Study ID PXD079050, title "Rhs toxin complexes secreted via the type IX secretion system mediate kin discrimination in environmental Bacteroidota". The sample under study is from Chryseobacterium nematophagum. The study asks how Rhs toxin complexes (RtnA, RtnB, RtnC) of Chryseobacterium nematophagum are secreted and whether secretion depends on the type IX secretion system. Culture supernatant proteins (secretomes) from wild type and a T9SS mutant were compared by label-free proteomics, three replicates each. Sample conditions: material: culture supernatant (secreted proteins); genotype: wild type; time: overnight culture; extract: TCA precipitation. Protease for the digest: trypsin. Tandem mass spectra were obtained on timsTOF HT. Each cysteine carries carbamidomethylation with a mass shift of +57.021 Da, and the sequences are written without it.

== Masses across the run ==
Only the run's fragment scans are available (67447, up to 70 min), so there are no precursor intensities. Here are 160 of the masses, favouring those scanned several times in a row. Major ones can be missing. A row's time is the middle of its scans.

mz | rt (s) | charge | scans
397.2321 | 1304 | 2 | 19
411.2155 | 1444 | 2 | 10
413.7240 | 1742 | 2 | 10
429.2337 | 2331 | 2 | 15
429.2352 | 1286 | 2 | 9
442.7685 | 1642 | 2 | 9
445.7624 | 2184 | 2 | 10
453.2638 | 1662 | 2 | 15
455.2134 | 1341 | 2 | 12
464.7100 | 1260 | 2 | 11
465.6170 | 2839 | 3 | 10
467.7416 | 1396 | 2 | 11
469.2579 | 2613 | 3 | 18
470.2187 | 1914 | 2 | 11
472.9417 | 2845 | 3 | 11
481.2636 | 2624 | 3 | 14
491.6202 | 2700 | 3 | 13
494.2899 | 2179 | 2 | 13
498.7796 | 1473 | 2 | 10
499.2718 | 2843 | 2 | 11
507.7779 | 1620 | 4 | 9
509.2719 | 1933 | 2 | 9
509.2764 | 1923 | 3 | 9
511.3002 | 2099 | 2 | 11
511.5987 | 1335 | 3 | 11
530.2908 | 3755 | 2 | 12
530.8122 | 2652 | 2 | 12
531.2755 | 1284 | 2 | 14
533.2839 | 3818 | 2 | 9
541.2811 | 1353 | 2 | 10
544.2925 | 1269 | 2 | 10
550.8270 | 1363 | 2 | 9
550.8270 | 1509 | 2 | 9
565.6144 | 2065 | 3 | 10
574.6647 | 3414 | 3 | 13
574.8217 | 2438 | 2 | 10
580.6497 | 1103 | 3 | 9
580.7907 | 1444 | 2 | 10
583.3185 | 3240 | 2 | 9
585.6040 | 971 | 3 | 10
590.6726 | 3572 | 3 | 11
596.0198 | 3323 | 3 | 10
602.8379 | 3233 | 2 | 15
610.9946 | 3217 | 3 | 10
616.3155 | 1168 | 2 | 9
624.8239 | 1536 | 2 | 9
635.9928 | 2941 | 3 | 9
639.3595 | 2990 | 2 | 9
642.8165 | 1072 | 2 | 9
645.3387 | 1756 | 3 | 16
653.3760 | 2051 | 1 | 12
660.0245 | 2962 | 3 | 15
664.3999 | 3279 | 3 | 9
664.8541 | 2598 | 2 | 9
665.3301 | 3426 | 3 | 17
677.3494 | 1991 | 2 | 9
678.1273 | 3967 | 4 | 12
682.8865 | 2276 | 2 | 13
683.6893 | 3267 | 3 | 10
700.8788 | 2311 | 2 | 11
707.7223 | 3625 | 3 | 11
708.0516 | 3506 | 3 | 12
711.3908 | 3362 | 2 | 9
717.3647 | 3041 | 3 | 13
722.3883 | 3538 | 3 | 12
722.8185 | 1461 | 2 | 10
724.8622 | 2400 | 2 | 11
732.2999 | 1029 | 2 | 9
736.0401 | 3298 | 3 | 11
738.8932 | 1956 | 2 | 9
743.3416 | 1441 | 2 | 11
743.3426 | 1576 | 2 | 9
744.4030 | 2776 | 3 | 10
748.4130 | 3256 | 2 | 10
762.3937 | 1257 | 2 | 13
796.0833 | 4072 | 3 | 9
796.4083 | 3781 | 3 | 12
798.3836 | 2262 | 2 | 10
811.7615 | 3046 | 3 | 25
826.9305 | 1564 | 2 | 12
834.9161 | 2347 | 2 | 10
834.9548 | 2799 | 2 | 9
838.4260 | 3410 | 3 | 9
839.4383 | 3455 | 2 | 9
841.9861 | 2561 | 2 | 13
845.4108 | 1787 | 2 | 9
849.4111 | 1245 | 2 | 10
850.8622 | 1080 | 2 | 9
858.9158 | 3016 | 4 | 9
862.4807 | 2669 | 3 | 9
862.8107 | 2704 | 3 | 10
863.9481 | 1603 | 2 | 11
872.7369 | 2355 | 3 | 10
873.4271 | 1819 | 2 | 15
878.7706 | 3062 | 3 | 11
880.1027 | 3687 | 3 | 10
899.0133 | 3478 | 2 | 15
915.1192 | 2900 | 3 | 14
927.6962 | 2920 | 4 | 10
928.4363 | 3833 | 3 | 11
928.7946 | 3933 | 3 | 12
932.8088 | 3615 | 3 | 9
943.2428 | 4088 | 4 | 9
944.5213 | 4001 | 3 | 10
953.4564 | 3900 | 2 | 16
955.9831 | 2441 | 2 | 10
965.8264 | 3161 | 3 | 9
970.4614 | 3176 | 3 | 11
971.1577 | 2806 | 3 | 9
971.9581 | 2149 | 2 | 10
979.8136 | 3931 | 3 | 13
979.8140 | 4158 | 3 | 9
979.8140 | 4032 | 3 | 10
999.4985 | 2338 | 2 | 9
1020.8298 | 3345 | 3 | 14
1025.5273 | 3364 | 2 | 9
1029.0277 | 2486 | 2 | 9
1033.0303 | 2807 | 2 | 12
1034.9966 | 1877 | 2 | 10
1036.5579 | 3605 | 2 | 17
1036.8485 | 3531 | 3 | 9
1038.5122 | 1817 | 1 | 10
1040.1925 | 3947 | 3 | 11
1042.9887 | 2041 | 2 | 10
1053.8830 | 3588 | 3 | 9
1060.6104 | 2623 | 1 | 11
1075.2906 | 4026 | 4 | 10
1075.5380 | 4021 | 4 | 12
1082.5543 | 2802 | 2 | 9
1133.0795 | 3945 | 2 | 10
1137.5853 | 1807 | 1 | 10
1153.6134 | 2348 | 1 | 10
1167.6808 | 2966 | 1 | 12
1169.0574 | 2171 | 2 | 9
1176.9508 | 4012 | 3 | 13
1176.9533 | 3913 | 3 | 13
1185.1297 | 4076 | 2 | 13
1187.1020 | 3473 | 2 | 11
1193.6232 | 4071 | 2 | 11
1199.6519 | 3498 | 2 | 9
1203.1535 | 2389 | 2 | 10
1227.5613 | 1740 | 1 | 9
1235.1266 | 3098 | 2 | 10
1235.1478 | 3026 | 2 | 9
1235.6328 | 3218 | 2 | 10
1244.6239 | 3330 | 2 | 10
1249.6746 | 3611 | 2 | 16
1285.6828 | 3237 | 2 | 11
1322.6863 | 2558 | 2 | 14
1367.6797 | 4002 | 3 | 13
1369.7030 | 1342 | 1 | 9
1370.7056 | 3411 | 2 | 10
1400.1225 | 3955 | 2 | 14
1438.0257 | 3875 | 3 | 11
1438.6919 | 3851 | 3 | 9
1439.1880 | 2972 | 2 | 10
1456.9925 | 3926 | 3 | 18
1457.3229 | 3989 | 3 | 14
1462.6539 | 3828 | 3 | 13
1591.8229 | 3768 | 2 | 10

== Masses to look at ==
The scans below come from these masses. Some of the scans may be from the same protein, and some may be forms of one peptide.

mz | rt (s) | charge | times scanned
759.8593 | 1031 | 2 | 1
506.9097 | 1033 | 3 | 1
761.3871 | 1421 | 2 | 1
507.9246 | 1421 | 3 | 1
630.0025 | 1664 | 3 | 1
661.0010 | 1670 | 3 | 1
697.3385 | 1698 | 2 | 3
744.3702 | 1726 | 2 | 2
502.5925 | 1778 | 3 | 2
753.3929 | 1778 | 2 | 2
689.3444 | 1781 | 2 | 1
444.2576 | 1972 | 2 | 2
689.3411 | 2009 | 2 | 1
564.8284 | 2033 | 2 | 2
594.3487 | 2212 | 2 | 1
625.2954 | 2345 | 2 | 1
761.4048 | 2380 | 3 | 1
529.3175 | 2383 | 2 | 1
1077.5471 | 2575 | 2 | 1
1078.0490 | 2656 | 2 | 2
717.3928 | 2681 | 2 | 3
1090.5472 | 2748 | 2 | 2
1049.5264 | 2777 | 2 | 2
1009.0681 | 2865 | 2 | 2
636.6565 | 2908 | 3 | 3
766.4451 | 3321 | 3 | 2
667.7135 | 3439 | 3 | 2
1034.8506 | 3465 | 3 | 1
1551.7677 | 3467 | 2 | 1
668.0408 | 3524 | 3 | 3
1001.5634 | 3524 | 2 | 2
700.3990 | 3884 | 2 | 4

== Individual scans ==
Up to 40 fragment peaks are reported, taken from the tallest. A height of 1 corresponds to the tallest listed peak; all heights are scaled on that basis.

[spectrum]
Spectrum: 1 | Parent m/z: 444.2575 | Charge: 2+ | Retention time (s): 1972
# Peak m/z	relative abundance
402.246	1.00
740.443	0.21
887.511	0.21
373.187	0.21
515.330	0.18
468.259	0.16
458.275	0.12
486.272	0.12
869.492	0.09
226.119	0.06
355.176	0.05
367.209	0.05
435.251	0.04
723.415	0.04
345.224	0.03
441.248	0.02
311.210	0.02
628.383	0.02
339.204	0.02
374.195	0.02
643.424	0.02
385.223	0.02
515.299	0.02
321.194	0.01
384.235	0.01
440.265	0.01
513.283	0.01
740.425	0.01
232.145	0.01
Peptide call: none found

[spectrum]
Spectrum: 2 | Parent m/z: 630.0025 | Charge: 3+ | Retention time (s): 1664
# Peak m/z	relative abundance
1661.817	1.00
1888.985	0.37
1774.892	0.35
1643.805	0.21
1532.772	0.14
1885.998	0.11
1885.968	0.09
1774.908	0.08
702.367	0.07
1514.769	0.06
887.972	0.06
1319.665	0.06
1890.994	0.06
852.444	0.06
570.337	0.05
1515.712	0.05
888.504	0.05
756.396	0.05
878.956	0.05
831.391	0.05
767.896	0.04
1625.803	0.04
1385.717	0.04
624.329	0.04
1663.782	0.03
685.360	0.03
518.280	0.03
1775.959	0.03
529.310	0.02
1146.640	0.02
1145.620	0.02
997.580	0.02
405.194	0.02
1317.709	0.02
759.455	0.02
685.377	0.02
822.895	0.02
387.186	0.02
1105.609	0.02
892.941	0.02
Peptide call: IIEEEEEKEKLIEEK, 0.99
Protein: DUF2314 domain-containing protein (D1632_08685, A0A3M7LCG4)
Assignments: 387.186 y3-H2O | 405.194 y3 | 518.280 y4 | 624.329 parent-NH3+++ | 702.367 y11++ | 759.455 y6 | 822.895 y13-NH3++ | 878.956 y14-H2O++ | 888.504 y7 | 1145.620 y9 | 1385.717 y11-H2O | 1514.769 y12-H2O | 1532.772 y12 | 1643.805 y13-H2O | 1661.817 y13 | 1774.892 y14

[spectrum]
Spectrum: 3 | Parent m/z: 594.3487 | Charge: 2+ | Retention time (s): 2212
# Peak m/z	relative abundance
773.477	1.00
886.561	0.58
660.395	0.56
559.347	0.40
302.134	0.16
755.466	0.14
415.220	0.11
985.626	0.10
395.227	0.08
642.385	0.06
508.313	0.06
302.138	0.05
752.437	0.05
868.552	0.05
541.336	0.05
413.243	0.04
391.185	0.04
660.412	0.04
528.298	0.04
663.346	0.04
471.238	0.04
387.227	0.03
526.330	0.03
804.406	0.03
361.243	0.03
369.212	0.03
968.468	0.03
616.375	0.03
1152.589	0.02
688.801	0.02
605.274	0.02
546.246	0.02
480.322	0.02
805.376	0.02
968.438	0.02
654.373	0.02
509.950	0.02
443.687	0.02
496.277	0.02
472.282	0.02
Peptide call: SDVIITPTITK, 0.99
Protein: T9SS C-terminal target domain-containing protein (D1632_13500, A0A3M7L785)
Assignments: 302.134 b3 | 361.243 y3 | 387.227 a4 | 413.243 int(ITPT) | 415.220 b4 | 528.298 b5 | 541.336 y5-H2O | 559.347 y5 | 642.385 y6-H2O | 660.395 y6 | 755.466 y7-H2O | 773.477 y7 | 868.552 y8-H2O | 886.561 y8 | 985.626 y9

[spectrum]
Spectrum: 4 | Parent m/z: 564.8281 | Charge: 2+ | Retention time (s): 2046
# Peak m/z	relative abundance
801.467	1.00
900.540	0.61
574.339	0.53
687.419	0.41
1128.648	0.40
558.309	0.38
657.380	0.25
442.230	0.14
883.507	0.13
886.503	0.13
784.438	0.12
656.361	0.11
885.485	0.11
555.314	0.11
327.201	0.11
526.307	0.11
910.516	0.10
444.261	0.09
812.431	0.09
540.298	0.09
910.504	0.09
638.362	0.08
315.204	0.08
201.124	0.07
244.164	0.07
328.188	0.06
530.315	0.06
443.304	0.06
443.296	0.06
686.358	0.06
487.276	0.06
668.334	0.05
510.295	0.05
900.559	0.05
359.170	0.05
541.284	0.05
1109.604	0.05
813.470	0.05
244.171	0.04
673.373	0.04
Peptide call: DIVNIMKAPK, 0.99
Protein: T9SS C-terminal target domain-containing protein (D1632_13500, A0A3M7L785)
Assignments: 201.124 a2 | 244.164 y2 | 315.204 y3 | 327.201 int(IVN) | 328.188 b3 | 442.230 b4 | 443.296 y4 | 555.314 b5 | 574.339 y5 | 668.334 b6-H2O | 686.358 b6 | 687.419 y6 | 784.438 y7-NH3 | 801.467 y7 | 883.507 y8-NH3 | 885.485 b8 | 900.540 y8 | 1128.648 parent

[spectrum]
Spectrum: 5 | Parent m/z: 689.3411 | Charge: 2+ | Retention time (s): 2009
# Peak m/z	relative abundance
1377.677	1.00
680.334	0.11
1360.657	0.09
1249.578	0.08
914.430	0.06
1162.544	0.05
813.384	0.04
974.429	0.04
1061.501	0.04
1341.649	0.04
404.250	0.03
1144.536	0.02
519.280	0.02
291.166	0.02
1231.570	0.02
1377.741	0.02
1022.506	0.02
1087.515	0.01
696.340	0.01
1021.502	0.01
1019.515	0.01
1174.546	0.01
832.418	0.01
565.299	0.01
Peptide call: KSTFTMYDLSGK, 0.99
Protein: T9SS C-terminal target domain-containing protein (D1632_13500, A0A3M7L785)
Assignments: 291.166 y3 | 404.250 y4 | 519.280 y5 | 565.299 b5 | 680.334 parent-H2O++ | 696.340 b6 | 813.384 y7 | 914.430 y8 | 974.429 b8 | 1061.501 y9 | 1087.515 b9 | 1144.536 y10-H2O | 1162.544 y10 | 1174.546 b10 | 1231.570 b11 | 1249.578 y11 | 1377.677 parent

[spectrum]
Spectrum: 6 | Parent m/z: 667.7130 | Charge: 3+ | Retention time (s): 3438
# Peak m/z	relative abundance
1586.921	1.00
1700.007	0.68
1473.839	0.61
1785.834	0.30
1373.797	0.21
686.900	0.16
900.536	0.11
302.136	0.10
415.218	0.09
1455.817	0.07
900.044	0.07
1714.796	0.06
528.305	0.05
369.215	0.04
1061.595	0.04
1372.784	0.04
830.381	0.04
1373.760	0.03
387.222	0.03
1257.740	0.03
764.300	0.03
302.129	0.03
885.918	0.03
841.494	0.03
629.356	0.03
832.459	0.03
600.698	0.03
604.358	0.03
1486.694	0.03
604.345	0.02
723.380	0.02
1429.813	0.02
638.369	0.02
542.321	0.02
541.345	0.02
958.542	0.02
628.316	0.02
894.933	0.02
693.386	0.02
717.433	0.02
Against scan 3, the neutral mass is about 813.43 Da heavier. Recurring here: that scan's b3, b4 and b5. Moved by the same mass: scan 3's y5 to 1372.784 (y12 here), y6 to 1473.839 (y13 here), y7 to 1586.921 (y14 here), y8 to 1700.007 (y15 here).
Peptide call: SDVIITPTITKDIVNIMK, 0.99
Protein: T9SS C-terminal target domain-containing protein (D1632_13500, A0A3M7L785)
Assignments: 302.136 b3 | 387.222 a4 | 415.218 b4 | 528.305 b5 | 604.345 y5 | 629.356 b6 | 638.369 y11++ | 686.900 y12++ | 717.433 y6 | 832.459 y7 | 841.494 y15-H2O++ | 900.044 y16++ | 1061.595 y9 | 1257.740 y11-H2O | 1372.784 y12 | 1455.817 y13-H2O | 1473.839 y13 | 1586.921 y14 | 1700.007 y15

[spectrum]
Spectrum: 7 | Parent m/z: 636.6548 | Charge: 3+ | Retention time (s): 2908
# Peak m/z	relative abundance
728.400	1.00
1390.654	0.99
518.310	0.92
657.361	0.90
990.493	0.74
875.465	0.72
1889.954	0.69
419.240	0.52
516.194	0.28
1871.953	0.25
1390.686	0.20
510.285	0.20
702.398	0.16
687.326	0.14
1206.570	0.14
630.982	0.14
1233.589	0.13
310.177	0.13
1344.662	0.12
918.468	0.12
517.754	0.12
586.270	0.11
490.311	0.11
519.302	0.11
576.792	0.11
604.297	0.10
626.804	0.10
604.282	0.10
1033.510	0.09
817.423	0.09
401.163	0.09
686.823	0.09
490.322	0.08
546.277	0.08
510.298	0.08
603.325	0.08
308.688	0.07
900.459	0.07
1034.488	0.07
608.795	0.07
Peptide call: LGVKSGEGFYDYTESKK, 0.25
Protein: 3-hydroxybutyryl-CoA dehydrogenase (D1632_12935, A0A3M7L8G4), if the peptide is right
Assignments: 630.982 parent-NH3+++ | 728.400 b8 | 875.465 b9

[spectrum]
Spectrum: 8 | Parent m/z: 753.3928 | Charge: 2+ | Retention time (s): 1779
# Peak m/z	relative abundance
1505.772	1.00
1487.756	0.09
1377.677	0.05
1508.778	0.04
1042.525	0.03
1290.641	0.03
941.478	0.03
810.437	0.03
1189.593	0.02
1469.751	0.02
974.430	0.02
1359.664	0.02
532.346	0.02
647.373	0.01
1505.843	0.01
Compared with scan 5, the neutral mass is about 128.10 Da heavier. Recurring here: that scan's b8. Shifted by that mass: scan 5's b11 to 1359.664 (b12 here), y4 to 532.346 (y5 here), y5 to 647.373 (y6 here), y7 to 941.478 (y8 here), y8 to 1042.525 (y9 here).
Peptide call: KSTFTMYDLSGKK, 0.99
Protein: T9SS C-terminal target domain-containing protein (D1632_13500, A0A3M7L785)
Assignments: 532.346 y5 | 647.373 y6 | 810.437 y7 | 941.478 y8 | 974.430 b8 | 1042.525 y9 | 1189.593 y10 | 1290.641 y11 | 1359.664 b12 | 1377.677 y12 | 1505.772 parent

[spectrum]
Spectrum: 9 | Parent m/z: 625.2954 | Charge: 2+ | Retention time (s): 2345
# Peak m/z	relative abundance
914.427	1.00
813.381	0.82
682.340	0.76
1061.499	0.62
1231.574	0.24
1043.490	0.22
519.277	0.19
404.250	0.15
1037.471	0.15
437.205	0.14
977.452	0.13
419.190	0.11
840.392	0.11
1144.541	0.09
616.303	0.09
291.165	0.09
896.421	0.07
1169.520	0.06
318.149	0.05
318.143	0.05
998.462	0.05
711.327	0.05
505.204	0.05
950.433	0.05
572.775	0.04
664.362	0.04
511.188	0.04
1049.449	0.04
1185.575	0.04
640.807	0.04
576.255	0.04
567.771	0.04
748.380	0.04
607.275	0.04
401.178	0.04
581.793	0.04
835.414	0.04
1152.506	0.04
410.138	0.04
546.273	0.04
Against scan 5, this peptide measures about 128.09 Da lighter. Shared peaks include scan 5's y3, y4, y5, y7, y8 and y9. Moved by the same mass: that scan's b5 to 437.205 (b4 here).
Peptide call: STFTMYDLSGK, 0.99
Protein: T9SS C-terminal target domain-containing protein (D1632_13500, A0A3M7L785)
Assignments: 291.165 y3 | 318.143 b3-H2O | 404.250 y4 | 410.138 int(MYD) | 419.190 b4-H2O | 437.205 b4 | 511.188 int(TMYD) | 519.277 y5 | 572.775 y10-H2O++ | 682.340 y6 | 813.381 y7 | 896.421 y8-H2O | 914.427 y8 | 1043.490 y9-H2O | 1061.499 y9 | 1144.541 y10-H2O

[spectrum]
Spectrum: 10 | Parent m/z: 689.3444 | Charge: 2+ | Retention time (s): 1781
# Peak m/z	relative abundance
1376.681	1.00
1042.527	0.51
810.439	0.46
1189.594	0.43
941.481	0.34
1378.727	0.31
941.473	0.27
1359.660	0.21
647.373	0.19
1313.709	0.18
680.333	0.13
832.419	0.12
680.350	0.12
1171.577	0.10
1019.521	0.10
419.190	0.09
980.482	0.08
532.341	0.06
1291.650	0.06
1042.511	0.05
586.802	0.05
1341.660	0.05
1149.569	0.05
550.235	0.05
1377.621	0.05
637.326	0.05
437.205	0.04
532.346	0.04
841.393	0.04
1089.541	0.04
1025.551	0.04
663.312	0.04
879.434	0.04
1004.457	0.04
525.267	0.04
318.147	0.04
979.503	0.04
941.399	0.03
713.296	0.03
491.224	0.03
Against scan 8, the neutral mass is about 128.10 Da lighter. The peaks in common include scan 8's y5, y6, y7, y8, y9 and y10.
Peptide call: STFTMYDLSGKK, 0.99
Protein: T9SS C-terminal target domain-containing protein (D1632_13500, A0A3M7L785)
Assignments: 318.147 b3-H2O | 419.190 b4-H2O | 437.205 b4 | 532.346 y5 | 550.235 b5-H2O | 647.373 y6 | 680.333 parent-H2O++ | 713.296 b6-H2O | 810.439 y7 | 941.399 b8-H2O | 941.473 y8 | 1042.527 y9 | 1171.577 y10-H2O | 1189.594 y10

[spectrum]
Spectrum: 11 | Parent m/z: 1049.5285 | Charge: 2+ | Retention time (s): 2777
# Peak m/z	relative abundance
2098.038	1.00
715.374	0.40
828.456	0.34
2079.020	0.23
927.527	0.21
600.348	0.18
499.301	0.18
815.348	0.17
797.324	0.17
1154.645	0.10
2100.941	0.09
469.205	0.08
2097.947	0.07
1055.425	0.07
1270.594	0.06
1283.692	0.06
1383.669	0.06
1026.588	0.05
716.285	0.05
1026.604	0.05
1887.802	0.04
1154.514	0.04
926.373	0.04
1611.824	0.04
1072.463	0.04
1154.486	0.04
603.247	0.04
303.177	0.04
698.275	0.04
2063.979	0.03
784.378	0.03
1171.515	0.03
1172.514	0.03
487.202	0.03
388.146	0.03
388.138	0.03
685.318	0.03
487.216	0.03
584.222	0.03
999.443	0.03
Peptide call: GDNTVDNVEQVVIDTPVAGR, 0.99
Protein: T9SS C-terminal target domain-containing protein (D1632_13500, A0A3M7L785)
Assignments: 303.177 y3 | 388.146 b4 | 469.205 b5-H2O | 487.216 b5 | 499.301 y5 | 584.222 b6-H2O | 600.348 y6 | 698.275 b7-H2O | 715.374 y7 | 716.285 b7 | 815.348 b8 | 828.456 y8 | 926.373 b9-H2O | 927.527 y9 | 1026.588 y10 | 1055.425 b10-NH3 | 1072.463 b10 | 1154.486 b11-NH3 | 1154.645 y11 | 1171.515 b11 | 1172.514 b11 iso1 | 1270.594 b12 | 1283.692 y12 | 1383.669 b13 | 1611.824 y15 | 2098.038 parent

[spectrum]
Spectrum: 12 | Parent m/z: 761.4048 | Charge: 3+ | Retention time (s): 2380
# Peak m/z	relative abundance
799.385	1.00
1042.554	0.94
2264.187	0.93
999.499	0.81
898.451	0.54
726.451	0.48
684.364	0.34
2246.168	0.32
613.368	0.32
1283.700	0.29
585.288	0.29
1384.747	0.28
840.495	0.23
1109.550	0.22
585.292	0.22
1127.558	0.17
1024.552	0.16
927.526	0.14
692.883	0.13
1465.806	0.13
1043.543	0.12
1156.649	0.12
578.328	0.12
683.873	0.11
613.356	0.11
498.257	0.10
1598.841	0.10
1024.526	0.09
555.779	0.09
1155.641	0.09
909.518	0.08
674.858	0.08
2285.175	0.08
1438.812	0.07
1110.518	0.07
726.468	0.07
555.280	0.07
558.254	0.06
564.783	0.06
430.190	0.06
Peptide call: KLQSGVINSDLQTVDVSSYTK, 0.99
Protein: T9SS C-terminal target domain-containing protein (D1632_13500, A0A3M7L785)
Assignments: 498.257 y4 | 555.280 y10-H2O++ | 555.779 y10-H2O++ iso1 | 578.328 b11++ | 585.288 y5 | 613.368 b6 | 683.873 b13-H2O++ | 684.364 y6 | 692.883 b13++ | 726.451 b7 | 799.385 y7 | 840.495 b8 | 898.451 y8 | 909.518 b9-H2O | 927.526 b9 | 999.499 y9 | 1024.552 b10-H2O | 1042.554 b10 | 1109.550 y10-H2O | 1127.558 y10 | 1155.641 b11 | 1156.649 b11 iso1 | 1283.700 b12 | 1384.747 b13 | 1465.806 b14-H2O | 1598.841 b15

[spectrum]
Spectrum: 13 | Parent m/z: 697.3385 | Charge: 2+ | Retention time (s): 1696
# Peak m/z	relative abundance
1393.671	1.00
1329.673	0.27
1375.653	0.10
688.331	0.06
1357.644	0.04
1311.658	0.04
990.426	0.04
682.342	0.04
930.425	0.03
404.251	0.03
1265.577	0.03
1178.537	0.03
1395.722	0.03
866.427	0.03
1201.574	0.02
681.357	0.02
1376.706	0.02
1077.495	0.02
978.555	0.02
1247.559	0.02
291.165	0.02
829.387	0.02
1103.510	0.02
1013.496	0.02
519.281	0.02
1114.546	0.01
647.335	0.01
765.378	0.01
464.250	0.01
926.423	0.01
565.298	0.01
Relative to scan 5, this peptide measures about 15.99 Da heavier. Recurring here: that scan's b5, y3, y4 and y5. Moved by the same mass: scan 5's b8 to 990.426, b9 to 1103.510, b11 to 1247.559, y8 to 930.425, y9 to 1077.495.
Peptide call: KSTFTM(ox)YDLSGK, 0.99
Protein: T9SS C-terminal target domain-containing protein (D1632_13500, A0A3M7L785)
Assignments: 291.165 y3 | 404.251 y4 | 464.250 b4 | 519.281 y5 | 565.298 b5 | 682.342 y6 | 688.331 parent-H2O++ | 765.378 y7-CH4SO | 866.427 y8-CH4SO | 926.423 b8-CH4SO | 930.425 y8 | 990.426 b8 | 1013.496 y9-CH4SO | 1077.495 y9 | 1103.510 b9 | 1114.546 y10-CH4SO | 1178.537 y10 | 1201.574 y11-CH4SO | 1247.559 b11 | 1265.577 y11 | 1393.671 parent

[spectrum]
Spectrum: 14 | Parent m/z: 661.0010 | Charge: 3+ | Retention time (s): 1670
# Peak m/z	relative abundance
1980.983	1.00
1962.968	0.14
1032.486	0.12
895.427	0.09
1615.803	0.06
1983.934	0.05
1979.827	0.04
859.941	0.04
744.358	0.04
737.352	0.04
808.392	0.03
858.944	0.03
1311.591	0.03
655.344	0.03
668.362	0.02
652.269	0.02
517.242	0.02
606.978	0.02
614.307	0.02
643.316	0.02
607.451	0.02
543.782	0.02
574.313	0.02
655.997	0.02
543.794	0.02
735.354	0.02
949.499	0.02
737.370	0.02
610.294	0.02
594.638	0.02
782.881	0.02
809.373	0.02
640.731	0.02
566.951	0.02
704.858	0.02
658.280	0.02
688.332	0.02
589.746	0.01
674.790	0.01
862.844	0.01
Peptide call: YTTKNDIIHSAYSSAGPR, 0.90
Protein: T9SS C-terminal target domain-containing protein (D1632_13500, A0A3M7L785)
Assignments: 543.782 b9++ | 614.307 b11-NH3++ | 735.354 y14-H2O++ | 737.352 y7 | 744.358 y14++ | 782.881 b14-NH3++ | 808.392 y8 | 858.944 y16++ | 895.427 y9 | 949.499 b8 | 1032.486 y10 | 1615.803 y15 | 1980.983 parent

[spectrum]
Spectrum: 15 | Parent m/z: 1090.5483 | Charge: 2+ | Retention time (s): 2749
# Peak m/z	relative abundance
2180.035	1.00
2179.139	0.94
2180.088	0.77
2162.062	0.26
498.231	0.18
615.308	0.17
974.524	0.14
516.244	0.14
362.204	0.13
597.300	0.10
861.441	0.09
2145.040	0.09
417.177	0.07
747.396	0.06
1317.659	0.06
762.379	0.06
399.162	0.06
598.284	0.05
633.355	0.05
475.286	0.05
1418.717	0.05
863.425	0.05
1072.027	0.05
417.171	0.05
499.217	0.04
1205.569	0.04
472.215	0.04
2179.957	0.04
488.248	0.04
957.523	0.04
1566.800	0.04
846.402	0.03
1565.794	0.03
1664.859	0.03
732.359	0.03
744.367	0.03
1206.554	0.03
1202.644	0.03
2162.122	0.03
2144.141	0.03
Peptide call: SNNTVVFTDEVLNNSAINTK, 0.99
Protein: T9SS C-terminal target domain-containing protein (D1632_13500, A0A3M7L785)
Assignments: 362.204 y3 | 399.162 b4-H2O | 417.171 b4 | 475.286 y4 | 488.248 a5 | 498.231 b5-H2O | 499.217 b5-NH3 | 516.244 b5 | 597.300 b6-H2O | 598.284 b6-NH3 | 615.308 b6 | 633.355 y6 | 744.367 b7-H2O | 747.396 y7 | 762.379 b7 | 846.402 b8-NH3 | 861.441 y8 | 863.425 b8 | 974.524 y9 | 1202.644 y11 | 1206.554 b11 | 1317.659 y12 | 1418.717 y13 | 1565.794 y14 | 1566.800 y14 iso1 | 1664.859 y15 | 2180.088 parent

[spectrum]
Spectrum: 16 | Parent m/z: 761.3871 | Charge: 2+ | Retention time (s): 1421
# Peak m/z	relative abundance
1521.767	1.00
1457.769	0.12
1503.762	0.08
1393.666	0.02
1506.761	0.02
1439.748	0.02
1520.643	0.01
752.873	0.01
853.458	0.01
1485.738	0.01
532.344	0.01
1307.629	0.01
Peptide call: KSTFTM(ox)YDLSGKK, 0.60
Protein: T9SS C-terminal target domain-containing protein (D1632_13500, A0A3M7L785), if the peptide is right
Assignments: 532.344 y5 | 752.873 parent-NH3++ | 1393.666 y12 | 1521.767 parent

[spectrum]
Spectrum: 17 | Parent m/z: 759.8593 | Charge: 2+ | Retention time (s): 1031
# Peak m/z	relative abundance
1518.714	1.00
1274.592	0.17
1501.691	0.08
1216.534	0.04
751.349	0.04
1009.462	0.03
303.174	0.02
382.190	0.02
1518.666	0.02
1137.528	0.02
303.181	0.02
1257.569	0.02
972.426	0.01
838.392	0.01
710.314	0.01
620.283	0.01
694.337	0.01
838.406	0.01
Peptide call: MIHQGNKYEDQR, 0.99
Protein: Sugar epimerase (D1632_06610, A0A3M7LBE6)
Assignments: 303.174 y2 | 382.190 b3 | 694.337 y11++ | 710.314 y5 | 751.349 parent-NH3++ | 838.406 y6 | 1009.462 y8 | 1137.528 y9 | 1216.534 b10 | 1257.569 y10-NH3 | 1274.592 y10 | 1518.714 parent

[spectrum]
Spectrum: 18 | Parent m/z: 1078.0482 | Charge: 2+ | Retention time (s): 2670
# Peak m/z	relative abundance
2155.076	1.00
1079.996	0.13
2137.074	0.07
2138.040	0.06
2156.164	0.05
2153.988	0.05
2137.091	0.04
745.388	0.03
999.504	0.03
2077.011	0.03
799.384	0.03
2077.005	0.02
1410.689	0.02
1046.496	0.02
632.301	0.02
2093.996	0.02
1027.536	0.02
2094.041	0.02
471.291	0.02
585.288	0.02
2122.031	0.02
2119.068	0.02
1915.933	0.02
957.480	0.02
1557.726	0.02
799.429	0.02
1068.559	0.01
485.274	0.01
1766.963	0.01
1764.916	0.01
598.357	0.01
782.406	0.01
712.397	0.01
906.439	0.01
Relative to scan 12, this peptide measures about 127.11 Da lighter. Recurring here: that scan's y5, y7 and y9.
Peptide call: LQSGVINSDLQ(deam)TVDVSSYTK, 0.85; alternatively LQSGVINSDLQTVDVSSYTK picked at isotope +1, 0.05
Protein: T9SS C-terminal target domain-containing protein (D1632_13500, A0A3M7L785)
Assignments for the leading candidate: 485.274 b5 | 585.288 y5 | 598.357 b6 | 712.397 b7 | 782.406 b8-NH3 | 799.384 y7 | 799.429 b8 | 957.480 y18++ | 999.504 y9 | 1027.536 b10 | 1557.726 y14 | 2155.076 parent

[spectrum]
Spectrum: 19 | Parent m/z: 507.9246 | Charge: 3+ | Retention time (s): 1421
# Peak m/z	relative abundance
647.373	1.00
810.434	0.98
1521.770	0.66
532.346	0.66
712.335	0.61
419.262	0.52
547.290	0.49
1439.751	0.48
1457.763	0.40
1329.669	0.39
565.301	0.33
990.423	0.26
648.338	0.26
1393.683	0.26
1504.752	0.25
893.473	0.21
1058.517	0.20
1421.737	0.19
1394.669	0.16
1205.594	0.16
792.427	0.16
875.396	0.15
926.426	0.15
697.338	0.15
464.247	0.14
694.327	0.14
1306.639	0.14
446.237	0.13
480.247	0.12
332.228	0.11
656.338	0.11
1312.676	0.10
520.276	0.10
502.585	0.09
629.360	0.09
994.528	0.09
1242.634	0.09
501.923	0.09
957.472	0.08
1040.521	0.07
Compared with scan 8, the neutral mass is about 15.98 Da heavier. Recurring here: scan 8's y5, y6 and y7. Shifted by that mass: that scan's b8 to 990.423, y8 to 957.472, y9 to 1058.517, y10 to 1205.594, y11 to 1306.639.
Peptide call: KSTFTM(ox)YDLSGKK, 0.99
Protein: T9SS C-terminal target domain-containing protein (D1632_13500, A0A3M7L785)
Assignments: 332.228 y3 | 419.262 y4 | 446.237 b4-H2O | 464.247 b4 | 501.923 parent-H2O+++ | 532.346 y5 | 547.290 b5-H2O | 565.301 b5 | 629.360 y6-H2O | 647.373 y6 | 648.338 b6-CH4SO | 694.327 b6-H2O | 697.338 y12++ | 712.335 b6 | 792.427 y7-H2O | 810.434 y7 | 875.396 b7 | 893.473 y8-CH4SO | 926.426 b8-CH4SO | 957.472 y8 | 990.423 b8 | 994.528 y9-CH4SO | 1040.521 y9-H2O | 1058.517 y9 | 1205.594 y10 | 1242.634 y11-CH4SO | 1306.639 y11 | 1329.669 y12-CH4SO | 1393.683 y12 | 1521.770 parent

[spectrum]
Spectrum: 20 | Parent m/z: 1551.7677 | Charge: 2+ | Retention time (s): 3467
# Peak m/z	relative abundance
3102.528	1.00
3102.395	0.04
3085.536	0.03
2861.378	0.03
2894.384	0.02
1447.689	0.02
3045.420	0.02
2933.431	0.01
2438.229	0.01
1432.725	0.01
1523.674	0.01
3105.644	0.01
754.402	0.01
Peptide call: GIAPNSTIDAYNFGTTVLAGNTAESTIFEK, 0.60
Protein: T9SS C-terminal target domain-containing protein (D1632_13500, A0A3M7L785), if the peptide is right
Assignments: 754.402 b8 | 2861.378 y27 | 3102.528 parent

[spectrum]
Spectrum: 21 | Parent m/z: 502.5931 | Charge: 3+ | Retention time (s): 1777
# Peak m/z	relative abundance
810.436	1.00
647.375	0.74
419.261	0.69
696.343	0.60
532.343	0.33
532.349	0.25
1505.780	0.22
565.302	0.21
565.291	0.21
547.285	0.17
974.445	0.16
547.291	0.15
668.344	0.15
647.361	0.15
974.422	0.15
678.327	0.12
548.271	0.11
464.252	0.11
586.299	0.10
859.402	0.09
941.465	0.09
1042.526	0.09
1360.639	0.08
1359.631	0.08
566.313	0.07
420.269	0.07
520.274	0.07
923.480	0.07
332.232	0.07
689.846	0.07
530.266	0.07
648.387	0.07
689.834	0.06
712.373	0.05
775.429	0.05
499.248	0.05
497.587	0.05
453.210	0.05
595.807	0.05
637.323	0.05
Same neutral mass as scan 8, in a different charge state and at about the same time. Shared peaks include that scan's b8, y5, y6, y7, y8 and y9.
Peptide call: KSTFTMYDLSGKK, 0.99
Protein: T9SS C-terminal target domain-containing protein (D1632_13500, A0A3M7L785)
Assignments: 332.232 y3 | 419.261 y4 | 464.252 b4 | 532.343 y5 | 547.285 b5-H2O | 548.271 b5-NH3 | 565.302 b5 | 586.299 y10-H2O++ | 647.375 y6 | 668.344 a6 | 678.327 b6-H2O | 696.343 b6 | 810.436 y7 | 859.402 b7 | 923.480 y8-H2O | 941.465 y8 | 974.422 b8 | 1042.526 y9 | 1360.639 y12-NH3

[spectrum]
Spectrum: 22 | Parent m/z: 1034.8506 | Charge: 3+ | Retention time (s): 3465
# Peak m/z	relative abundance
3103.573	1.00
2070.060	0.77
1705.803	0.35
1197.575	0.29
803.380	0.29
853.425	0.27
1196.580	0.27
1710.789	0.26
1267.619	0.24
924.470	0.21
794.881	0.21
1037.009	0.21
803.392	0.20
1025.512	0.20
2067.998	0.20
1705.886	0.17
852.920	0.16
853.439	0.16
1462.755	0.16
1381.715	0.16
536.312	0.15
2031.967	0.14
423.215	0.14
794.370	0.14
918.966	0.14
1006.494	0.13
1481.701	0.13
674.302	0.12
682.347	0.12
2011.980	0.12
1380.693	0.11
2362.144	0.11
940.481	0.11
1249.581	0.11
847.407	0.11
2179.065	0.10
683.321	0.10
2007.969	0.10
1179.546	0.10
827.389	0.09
Peptide call: GIAPNSTIDAYNFGTTVLAGNTAESTIFEK, 0.90
Protein: T9SS C-terminal target domain-containing protein (D1632_13500, A0A3M7L785)
Assignments: 536.312 y4 | 682.347 y13-NH3++ | 853.425 y7 | 924.470 y8 | 940.481 b10 | 1025.512 y9 | 1179.546 y11-NH3 | 1196.580 y11 | 1197.575 y11 iso1 | 1249.581 y12-H2O | 1267.619 y12 | 1380.693 y13 | 1462.755 y14-NH3 | 1705.803 b17-NH3 | 2179.065 b22 | 2362.144 b24-NH3

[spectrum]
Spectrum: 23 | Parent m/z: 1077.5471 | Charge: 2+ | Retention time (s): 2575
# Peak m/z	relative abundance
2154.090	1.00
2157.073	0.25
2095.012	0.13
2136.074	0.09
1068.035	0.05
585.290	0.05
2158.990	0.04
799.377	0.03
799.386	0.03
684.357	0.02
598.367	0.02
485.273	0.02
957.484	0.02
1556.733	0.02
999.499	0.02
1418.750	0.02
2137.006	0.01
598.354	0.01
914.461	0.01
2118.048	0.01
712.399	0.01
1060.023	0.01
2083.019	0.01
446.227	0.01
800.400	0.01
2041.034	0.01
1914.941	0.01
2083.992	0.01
Against scan 18, this peptide measures about 1.00 Da lighter. The peaks in common include scan 18's b5, b6, b7, y5, y7 and y9. Shifted by that mass: that scan's y14 to 1556.733.
Peptide call: LQSGVINSDLQTVDVSSYTK, 0.90
Protein: T9SS C-terminal target domain-containing protein (D1632_13500, A0A3M7L785)
Assignments: 485.273 b5 | 585.290 y5 | 598.354 b6 | 684.357 y6 | 712.399 b7 | 799.386 y7 | 914.461 b9 | 999.499 y9 | 1556.733 y14 | 2041.034 y19 | 2154.090 parent

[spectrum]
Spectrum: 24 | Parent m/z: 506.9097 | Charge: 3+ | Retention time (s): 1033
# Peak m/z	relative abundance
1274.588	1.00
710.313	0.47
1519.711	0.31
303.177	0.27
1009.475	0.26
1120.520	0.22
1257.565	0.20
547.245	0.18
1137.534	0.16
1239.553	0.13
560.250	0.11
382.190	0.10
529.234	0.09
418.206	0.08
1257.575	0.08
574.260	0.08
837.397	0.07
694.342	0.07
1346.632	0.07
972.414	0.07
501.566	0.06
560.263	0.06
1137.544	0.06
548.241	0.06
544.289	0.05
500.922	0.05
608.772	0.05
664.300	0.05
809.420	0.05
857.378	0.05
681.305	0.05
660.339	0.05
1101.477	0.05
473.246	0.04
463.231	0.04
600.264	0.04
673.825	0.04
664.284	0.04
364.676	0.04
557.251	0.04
Same neutral mass as scan 17, in a different charge state and at about the same time. Recurring here: scan 17's b3, y2, y5, y8, y9, y10 and y11++.
Peptide call: MIHQGNKYEDQR, 0.99
Protein: Sugar epimerase (D1632_06610, A0A3M7LBE6)
Assignments: 303.177 y2 | 382.190 b3 | 418.206 y3 | 463.231 y11+++ | 529.234 y4-H2O | 547.245 y4 | 560.263 y9-H2O++ | 600.264 b10-NH3++ | 608.772 b10++ | 664.284 b6-NH3 | 681.305 b6 | 694.342 y11++ | 710.313 y5 | 809.420 b7 | 1009.475 y8 | 1120.520 y9-NH3 | 1137.534 y9 | 1257.565 y10-NH3 | 1274.588 y10

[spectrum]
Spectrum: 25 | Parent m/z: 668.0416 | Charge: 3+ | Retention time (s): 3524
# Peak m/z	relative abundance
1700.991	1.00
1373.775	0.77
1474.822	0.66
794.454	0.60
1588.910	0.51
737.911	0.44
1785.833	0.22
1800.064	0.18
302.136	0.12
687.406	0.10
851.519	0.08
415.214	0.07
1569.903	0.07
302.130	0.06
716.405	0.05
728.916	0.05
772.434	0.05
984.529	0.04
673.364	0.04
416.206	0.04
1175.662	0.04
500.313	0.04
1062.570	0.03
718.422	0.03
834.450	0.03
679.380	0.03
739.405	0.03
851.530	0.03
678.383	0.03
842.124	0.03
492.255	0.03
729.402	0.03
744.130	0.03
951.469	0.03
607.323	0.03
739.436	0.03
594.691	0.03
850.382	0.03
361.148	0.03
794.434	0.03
Against scan 6, the neutral mass is about 0.99 Da heavier. Shared peaks include that scan's b3 and b4. Moved by the same mass: that scan's y6 to 718.422, y9 to 1062.570, y12 to 1373.775, y13 to 1474.822, y15 to 1700.991.
Peptide call: SDVIITPTITKDIVN(deam)IMK, 0.80
Protein: T9SS C-terminal target domain-containing protein (D1632_13500, A0A3M7L785), if the peptide is right
Assignments: 302.136 b3 | 415.214 b4 | 678.383 y12-H2O++ | 718.422 y6 | 728.916 y13-H2O++ | 729.402 y13-NH3++ | 737.911 y13++ | 794.454 y14++ | 1062.570 y9 | 1175.662 y10 | 1373.775 y12 | 1474.822 y13 | 1569.903 y14-H2O | 1700.991 y15 | 1800.064 y16

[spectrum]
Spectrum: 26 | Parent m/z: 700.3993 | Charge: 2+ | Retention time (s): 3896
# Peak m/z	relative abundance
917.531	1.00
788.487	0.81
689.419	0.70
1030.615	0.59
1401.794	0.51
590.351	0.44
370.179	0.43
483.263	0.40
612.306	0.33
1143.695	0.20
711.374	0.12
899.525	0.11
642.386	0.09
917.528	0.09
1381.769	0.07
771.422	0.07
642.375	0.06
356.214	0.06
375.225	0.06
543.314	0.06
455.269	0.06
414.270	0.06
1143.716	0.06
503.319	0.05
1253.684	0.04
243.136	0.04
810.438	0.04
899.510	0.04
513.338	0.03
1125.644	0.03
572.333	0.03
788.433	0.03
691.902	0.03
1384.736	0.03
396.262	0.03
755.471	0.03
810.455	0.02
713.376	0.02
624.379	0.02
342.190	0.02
Peptide call: no confident match

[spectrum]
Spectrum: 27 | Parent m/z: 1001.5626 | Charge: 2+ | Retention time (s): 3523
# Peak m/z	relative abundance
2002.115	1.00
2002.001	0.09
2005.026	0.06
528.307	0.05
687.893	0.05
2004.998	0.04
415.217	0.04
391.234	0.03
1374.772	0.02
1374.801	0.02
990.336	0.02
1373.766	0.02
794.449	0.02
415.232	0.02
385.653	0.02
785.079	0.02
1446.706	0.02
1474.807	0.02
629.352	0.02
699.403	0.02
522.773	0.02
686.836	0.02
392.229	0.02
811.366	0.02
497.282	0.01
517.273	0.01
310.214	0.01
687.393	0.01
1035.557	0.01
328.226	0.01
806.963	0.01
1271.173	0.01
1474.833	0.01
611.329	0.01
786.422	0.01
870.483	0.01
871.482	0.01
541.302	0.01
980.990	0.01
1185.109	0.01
Compared with scan 6, this peptide measures about 0.99 Da heavier. Recurring here: scan 6's b4, b5 and b6. Shifted by that mass, divided by the ion's charge: that scan's y12 to 1373.766, y12++ to 687.393, y13 to 1474.807.
Peptide call: SDVIITPTITKDIVN(deam)IMK, 0.50
Protein: T9SS C-terminal target domain-containing protein (D1632_13500, A0A3M7L785), if the peptide is right
Assignments: 391.234 y3 | 415.217 b4 | 528.307 b5 | 611.329 b6-H2O | 629.352 b6 | 687.393 y12++ | 699.403 b13++ | 794.449 y14++ | 1373.766 y12 | 1374.772 y12 iso1 | 1474.807 y13 | 2002.115 parent

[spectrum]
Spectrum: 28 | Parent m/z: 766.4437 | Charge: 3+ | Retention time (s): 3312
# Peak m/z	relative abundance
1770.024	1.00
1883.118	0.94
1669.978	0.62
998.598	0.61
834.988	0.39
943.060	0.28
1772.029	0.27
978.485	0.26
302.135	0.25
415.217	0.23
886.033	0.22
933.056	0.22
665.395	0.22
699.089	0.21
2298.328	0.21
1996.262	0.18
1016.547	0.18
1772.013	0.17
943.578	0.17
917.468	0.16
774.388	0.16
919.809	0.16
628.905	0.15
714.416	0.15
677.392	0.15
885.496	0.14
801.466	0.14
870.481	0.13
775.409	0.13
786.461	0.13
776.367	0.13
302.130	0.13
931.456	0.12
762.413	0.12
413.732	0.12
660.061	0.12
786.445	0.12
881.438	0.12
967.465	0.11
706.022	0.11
Against scan 6, this peptide measures about 296.19 Da heavier. Shared peaks include that scan's b3 and b4. Moved by the same mass, divided by the ion's charge: that scan's y11++ to 786.461 (y14++ here), y12++ to 834.988 (y15++ here), y13 to 1770.024 (y16 here), y14 to 1883.118 (y17 here).
Peptide call: SDVIITPTITKDIVNIMKAPK, 0.90
Protein: T9SS C-terminal target domain-containing protein (D1632_13500, A0A3M7L785)
Assignments: 302.135 b3 | 415.217 b4 | 699.089 y19+++ | 786.461 y14++ | 801.466 y7 | 834.988 y15++ | 933.056 y17-H2O++ | 998.598 y18++ | 1770.024 y16 | 1883.118 y17

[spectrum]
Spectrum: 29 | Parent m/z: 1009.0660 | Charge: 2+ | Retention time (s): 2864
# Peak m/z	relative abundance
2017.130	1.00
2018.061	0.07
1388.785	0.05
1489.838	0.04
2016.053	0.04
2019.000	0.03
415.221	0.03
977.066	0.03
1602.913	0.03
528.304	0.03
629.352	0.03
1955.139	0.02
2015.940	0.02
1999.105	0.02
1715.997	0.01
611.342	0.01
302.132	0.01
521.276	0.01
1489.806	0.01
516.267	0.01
Compared with scan 6, the neutral mass is about 16.00 Da heavier. Recurring here: that scan's b3, b4, b5 and b6. Moved by the same mass: that scan's y12 to 1388.785, y13 to 1489.838, y14 to 1602.913, y15 to 1715.997.
Peptide call: SDVIITPTITKDIVNIM(ox)K, 0.90
Protein: T9SS C-terminal target domain-containing protein (D1632_13500, A0A3M7L785)
Assignments: 302.132 b3 | 415.221 b4 | 521.276 y4 | 528.304 b5 | 611.342 b6-H2O | 629.352 b6 | 977.066 parent-CH4SO++ | 1388.785 y12 | 1489.838 y13 | 1602.913 y14 | 1715.997 y15 | 2017.130 parent

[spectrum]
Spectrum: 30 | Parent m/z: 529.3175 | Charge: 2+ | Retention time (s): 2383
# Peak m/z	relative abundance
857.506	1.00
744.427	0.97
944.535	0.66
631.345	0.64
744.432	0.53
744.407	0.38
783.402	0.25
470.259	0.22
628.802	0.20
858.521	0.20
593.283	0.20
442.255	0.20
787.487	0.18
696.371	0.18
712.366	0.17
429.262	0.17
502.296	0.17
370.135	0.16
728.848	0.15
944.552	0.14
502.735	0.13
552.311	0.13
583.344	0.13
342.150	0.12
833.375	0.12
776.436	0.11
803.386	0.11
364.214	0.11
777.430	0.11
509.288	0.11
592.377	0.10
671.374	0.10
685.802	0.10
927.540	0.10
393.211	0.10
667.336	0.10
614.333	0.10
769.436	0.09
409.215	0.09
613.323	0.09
Peptide call: LSLIENLQK, 0.99
Protein: DUF2314 domain-containing protein (D1632_08685, A0A3M7LCG4)
Assignments: 429.262 y7++ | 470.259 int(LIEN) | 502.296 y4 | 613.323 y5-H2O | 631.345 y5 | 744.427 y6 | 857.506 y7 | 944.535 y8

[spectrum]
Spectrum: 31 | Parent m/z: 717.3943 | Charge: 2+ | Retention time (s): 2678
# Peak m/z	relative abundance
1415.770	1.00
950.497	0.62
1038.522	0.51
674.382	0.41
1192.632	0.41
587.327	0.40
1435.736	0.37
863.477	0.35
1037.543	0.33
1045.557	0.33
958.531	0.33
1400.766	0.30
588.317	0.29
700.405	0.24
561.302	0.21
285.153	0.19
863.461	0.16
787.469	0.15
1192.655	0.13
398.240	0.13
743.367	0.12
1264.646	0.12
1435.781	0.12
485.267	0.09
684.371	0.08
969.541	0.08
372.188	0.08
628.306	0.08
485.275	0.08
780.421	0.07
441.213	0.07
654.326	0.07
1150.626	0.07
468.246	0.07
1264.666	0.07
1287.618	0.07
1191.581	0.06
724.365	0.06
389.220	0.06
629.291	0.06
Peptide call: QLFSGNILNAASAK, 0.90
Protein: T9SS C-terminal target domain-containing protein (D1632_13500, A0A3M7L785)
Assignments: 372.188 b3-NH3 | 389.220 b3 | 561.302 y6 | 674.382 y7 | 743.367 b7-NH3 | 787.469 y8 | 958.531 y10 | 1045.557 y11 | 1192.632 y12
Another precursor seems to contribute: AVNLSSYIGQNIR (2+, m/z 717.89): 285.153 b3 | 398.240 b4 | 485.275 b5 | 587.327 y5 | 700.405 y6 | 863.477 y7 | 1037.543 y9 | 1150.626 y10 | 1264.666 y11

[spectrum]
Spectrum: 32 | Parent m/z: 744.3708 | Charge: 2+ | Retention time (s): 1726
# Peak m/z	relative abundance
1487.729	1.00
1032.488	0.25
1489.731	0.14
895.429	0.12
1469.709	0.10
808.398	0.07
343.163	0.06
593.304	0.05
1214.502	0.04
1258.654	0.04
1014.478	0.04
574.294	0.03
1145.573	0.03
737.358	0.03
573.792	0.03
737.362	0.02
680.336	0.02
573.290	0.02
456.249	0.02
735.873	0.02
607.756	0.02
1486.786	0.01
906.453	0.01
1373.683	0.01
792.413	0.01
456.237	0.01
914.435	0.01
Relative to scan 14, the neutral mass is about 493.25 Da lighter. Shared peaks include scan 14's y7, y8, y9 and y10. Moved by the same mass: that scan's b8 to 456.249 (b4 here).
Peptide call: NDIIHSAYSSAGPR, 0.99
Protein: T9SS C-terminal target domain-containing protein (D1632_13500, A0A3M7L785)
Assignments: 343.163 b3 | 456.249 b4 | 573.290 y11++ | 573.792 y11++ iso1 | 574.294 y6 | 593.304 b5 | 680.336 b6 | 737.358 y7 | 808.398 y8 | 895.429 y9 | 914.435 b8 | 1014.478 y10-H2O | 1032.488 y10 | 1145.573 y11 | 1258.654 y12 | 1373.683 y13 | 1487.729 parent

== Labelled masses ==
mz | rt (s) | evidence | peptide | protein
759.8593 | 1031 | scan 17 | MIHQGNKYEDQR | Sugar epimerase (A0A3M7LBE6)
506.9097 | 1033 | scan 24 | MIHQGNKYEDQR | Sugar epimerase (A0A3M7LBE6)
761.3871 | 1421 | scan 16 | KSTFTM(ox)YDLSGKK (uncertain) | T9SS C-terminal target domain-containing protein (A0A3M7L785), if the peptide is right
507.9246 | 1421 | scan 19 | KSTFTM(ox)YDLSGKK | T9SS C-terminal target domain-containing protein (A0A3M7L785)
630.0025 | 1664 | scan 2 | IIEEEEEKEKLIEEK | DUF2314 domain-containing protein (A0A3M7LCG4)
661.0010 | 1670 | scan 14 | YTTKNDIIHSAYSSAGPR | T9SS C-terminal target domain-containing protein (A0A3M7L785)
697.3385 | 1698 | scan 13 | KSTFTM(ox)YDLSGK | T9SS C-terminal target domain-containing protein (A0A3M7L785)
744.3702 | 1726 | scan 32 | NDIIHSAYSSAGPR | T9SS C-terminal target domain-containing protein (A0A3M7L785)
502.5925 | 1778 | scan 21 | KSTFTMYDLSGKK | T9SS C-terminal target domain-containing protein (A0A3M7L785)
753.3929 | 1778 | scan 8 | KSTFTMYDLSGKK | T9SS C-terminal target domain-containing protein (A0A3M7L785)
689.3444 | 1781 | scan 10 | STFTMYDLSGKK | T9SS C-terminal target domain-containing protein (A0A3M7L785)
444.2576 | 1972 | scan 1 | unknown | -
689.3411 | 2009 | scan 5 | KSTFTMYDLSGK | T9SS C-terminal target domain-containing protein (A0A3M7L785)
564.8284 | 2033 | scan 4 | DIVNIMKAPK | T9SS C-terminal target domain-containing protein (A0A3M7L785)
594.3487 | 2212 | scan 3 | SDVIITPTITK | T9SS C-terminal target domain-containing protein (A0A3M7L785)
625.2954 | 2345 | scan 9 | STFTMYDLSGK | T9SS C-terminal target domain-containing protein (A0A3M7L785)
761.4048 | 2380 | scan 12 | KLQSGVINSDLQTVDVSSYTK | T9SS C-terminal target domain-containing protein (A0A3M7L785)
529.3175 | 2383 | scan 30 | LSLIENLQK | DUF2314 domain-containing protein (A0A3M7LCG4)
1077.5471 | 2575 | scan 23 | LQSGVINSDLQTVDVSSYTK | T9SS C-terminal target domain-containing protein (A0A3M7L785)
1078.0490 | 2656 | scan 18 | LQSGVINSDLQ(deam)TVDVSSYTK | T9SS C-terminal target domain-containing protein (A0A3M7L785)
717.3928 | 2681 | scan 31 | QLFSGNILNAASAK | T9SS C-terminal target domain-containing protein (A0A3M7L785)
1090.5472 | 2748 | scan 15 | SNNTVVFTDEVLNNSAINTK | T9SS C-terminal target domain-containing protein (A0A3M7L785)
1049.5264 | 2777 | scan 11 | GDNTVDNVEQVVIDTPVAGR | T9SS C-terminal target domain-containing protein (A0A3M7L785)
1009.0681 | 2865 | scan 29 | SDVIITPTITKDIVNIM(ox)K | T9SS C-terminal target domain-containing protein (A0A3M7L785)
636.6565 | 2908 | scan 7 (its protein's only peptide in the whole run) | LGVKSGEGFYDYTESKK (only a guess) | 3-hydroxybutyryl-CoA dehydrogenase (A0A3M7L8G4), if the peptide is right (rests on one peptide)
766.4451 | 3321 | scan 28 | SDVIITPTITKDIVNIMKAPK | T9SS C-terminal target domain-containing protein (A0A3M7L785)
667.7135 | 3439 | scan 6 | SDVIITPTITKDIVNIMK | T9SS C-terminal target domain-containing protein (A0A3M7L785)
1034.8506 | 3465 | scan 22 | GIAPNSTIDAYNFGTTVLAGNTAESTIFEK | T9SS C-terminal target domain-containing protein (A0A3M7L785)
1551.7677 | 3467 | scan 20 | GIAPNSTIDAYNFGTTVLAGNTAESTIFEK (uncertain) | T9SS C-terminal target domain-containing protein (A0A3M7L785), if the peptide is right
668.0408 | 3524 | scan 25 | SDVIITPTITKDIVN(deam)IMK (uncertain) | T9SS C-terminal target domain-containing protein (A0A3M7L785), if the peptide is right
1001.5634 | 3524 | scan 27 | SDVIITPTITKDIVN(deam)IMK (uncertain) | T9SS C-terminal target domain-containing protein (A0A3M7L785), if the peptide is right
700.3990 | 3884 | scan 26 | unknown | -

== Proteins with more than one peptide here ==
- Scans 2 and 30: 2 peptides of DUF2314 domain-containing protein (D1632_08685, A0A3M7LCG4). These scans cover residues 186-194 and 210-224 of its 260 residues.
- Scans 3, 4, 5, 6, 8, 9, 10, 11, 12, 13, 14, 15, 18, 19, 21, 22, 23, 28, 29, 31 and 32: 16 peptides of T9SS C-terminal target domain-containing protein (D1632_13500, A0A3M7L785). These scans cover residues 185-214, 356-373, 430-443, 480-499, 572-591 and 635-688 of its 709 residues. Scans 16, 20, 25 and 27 may belong here too.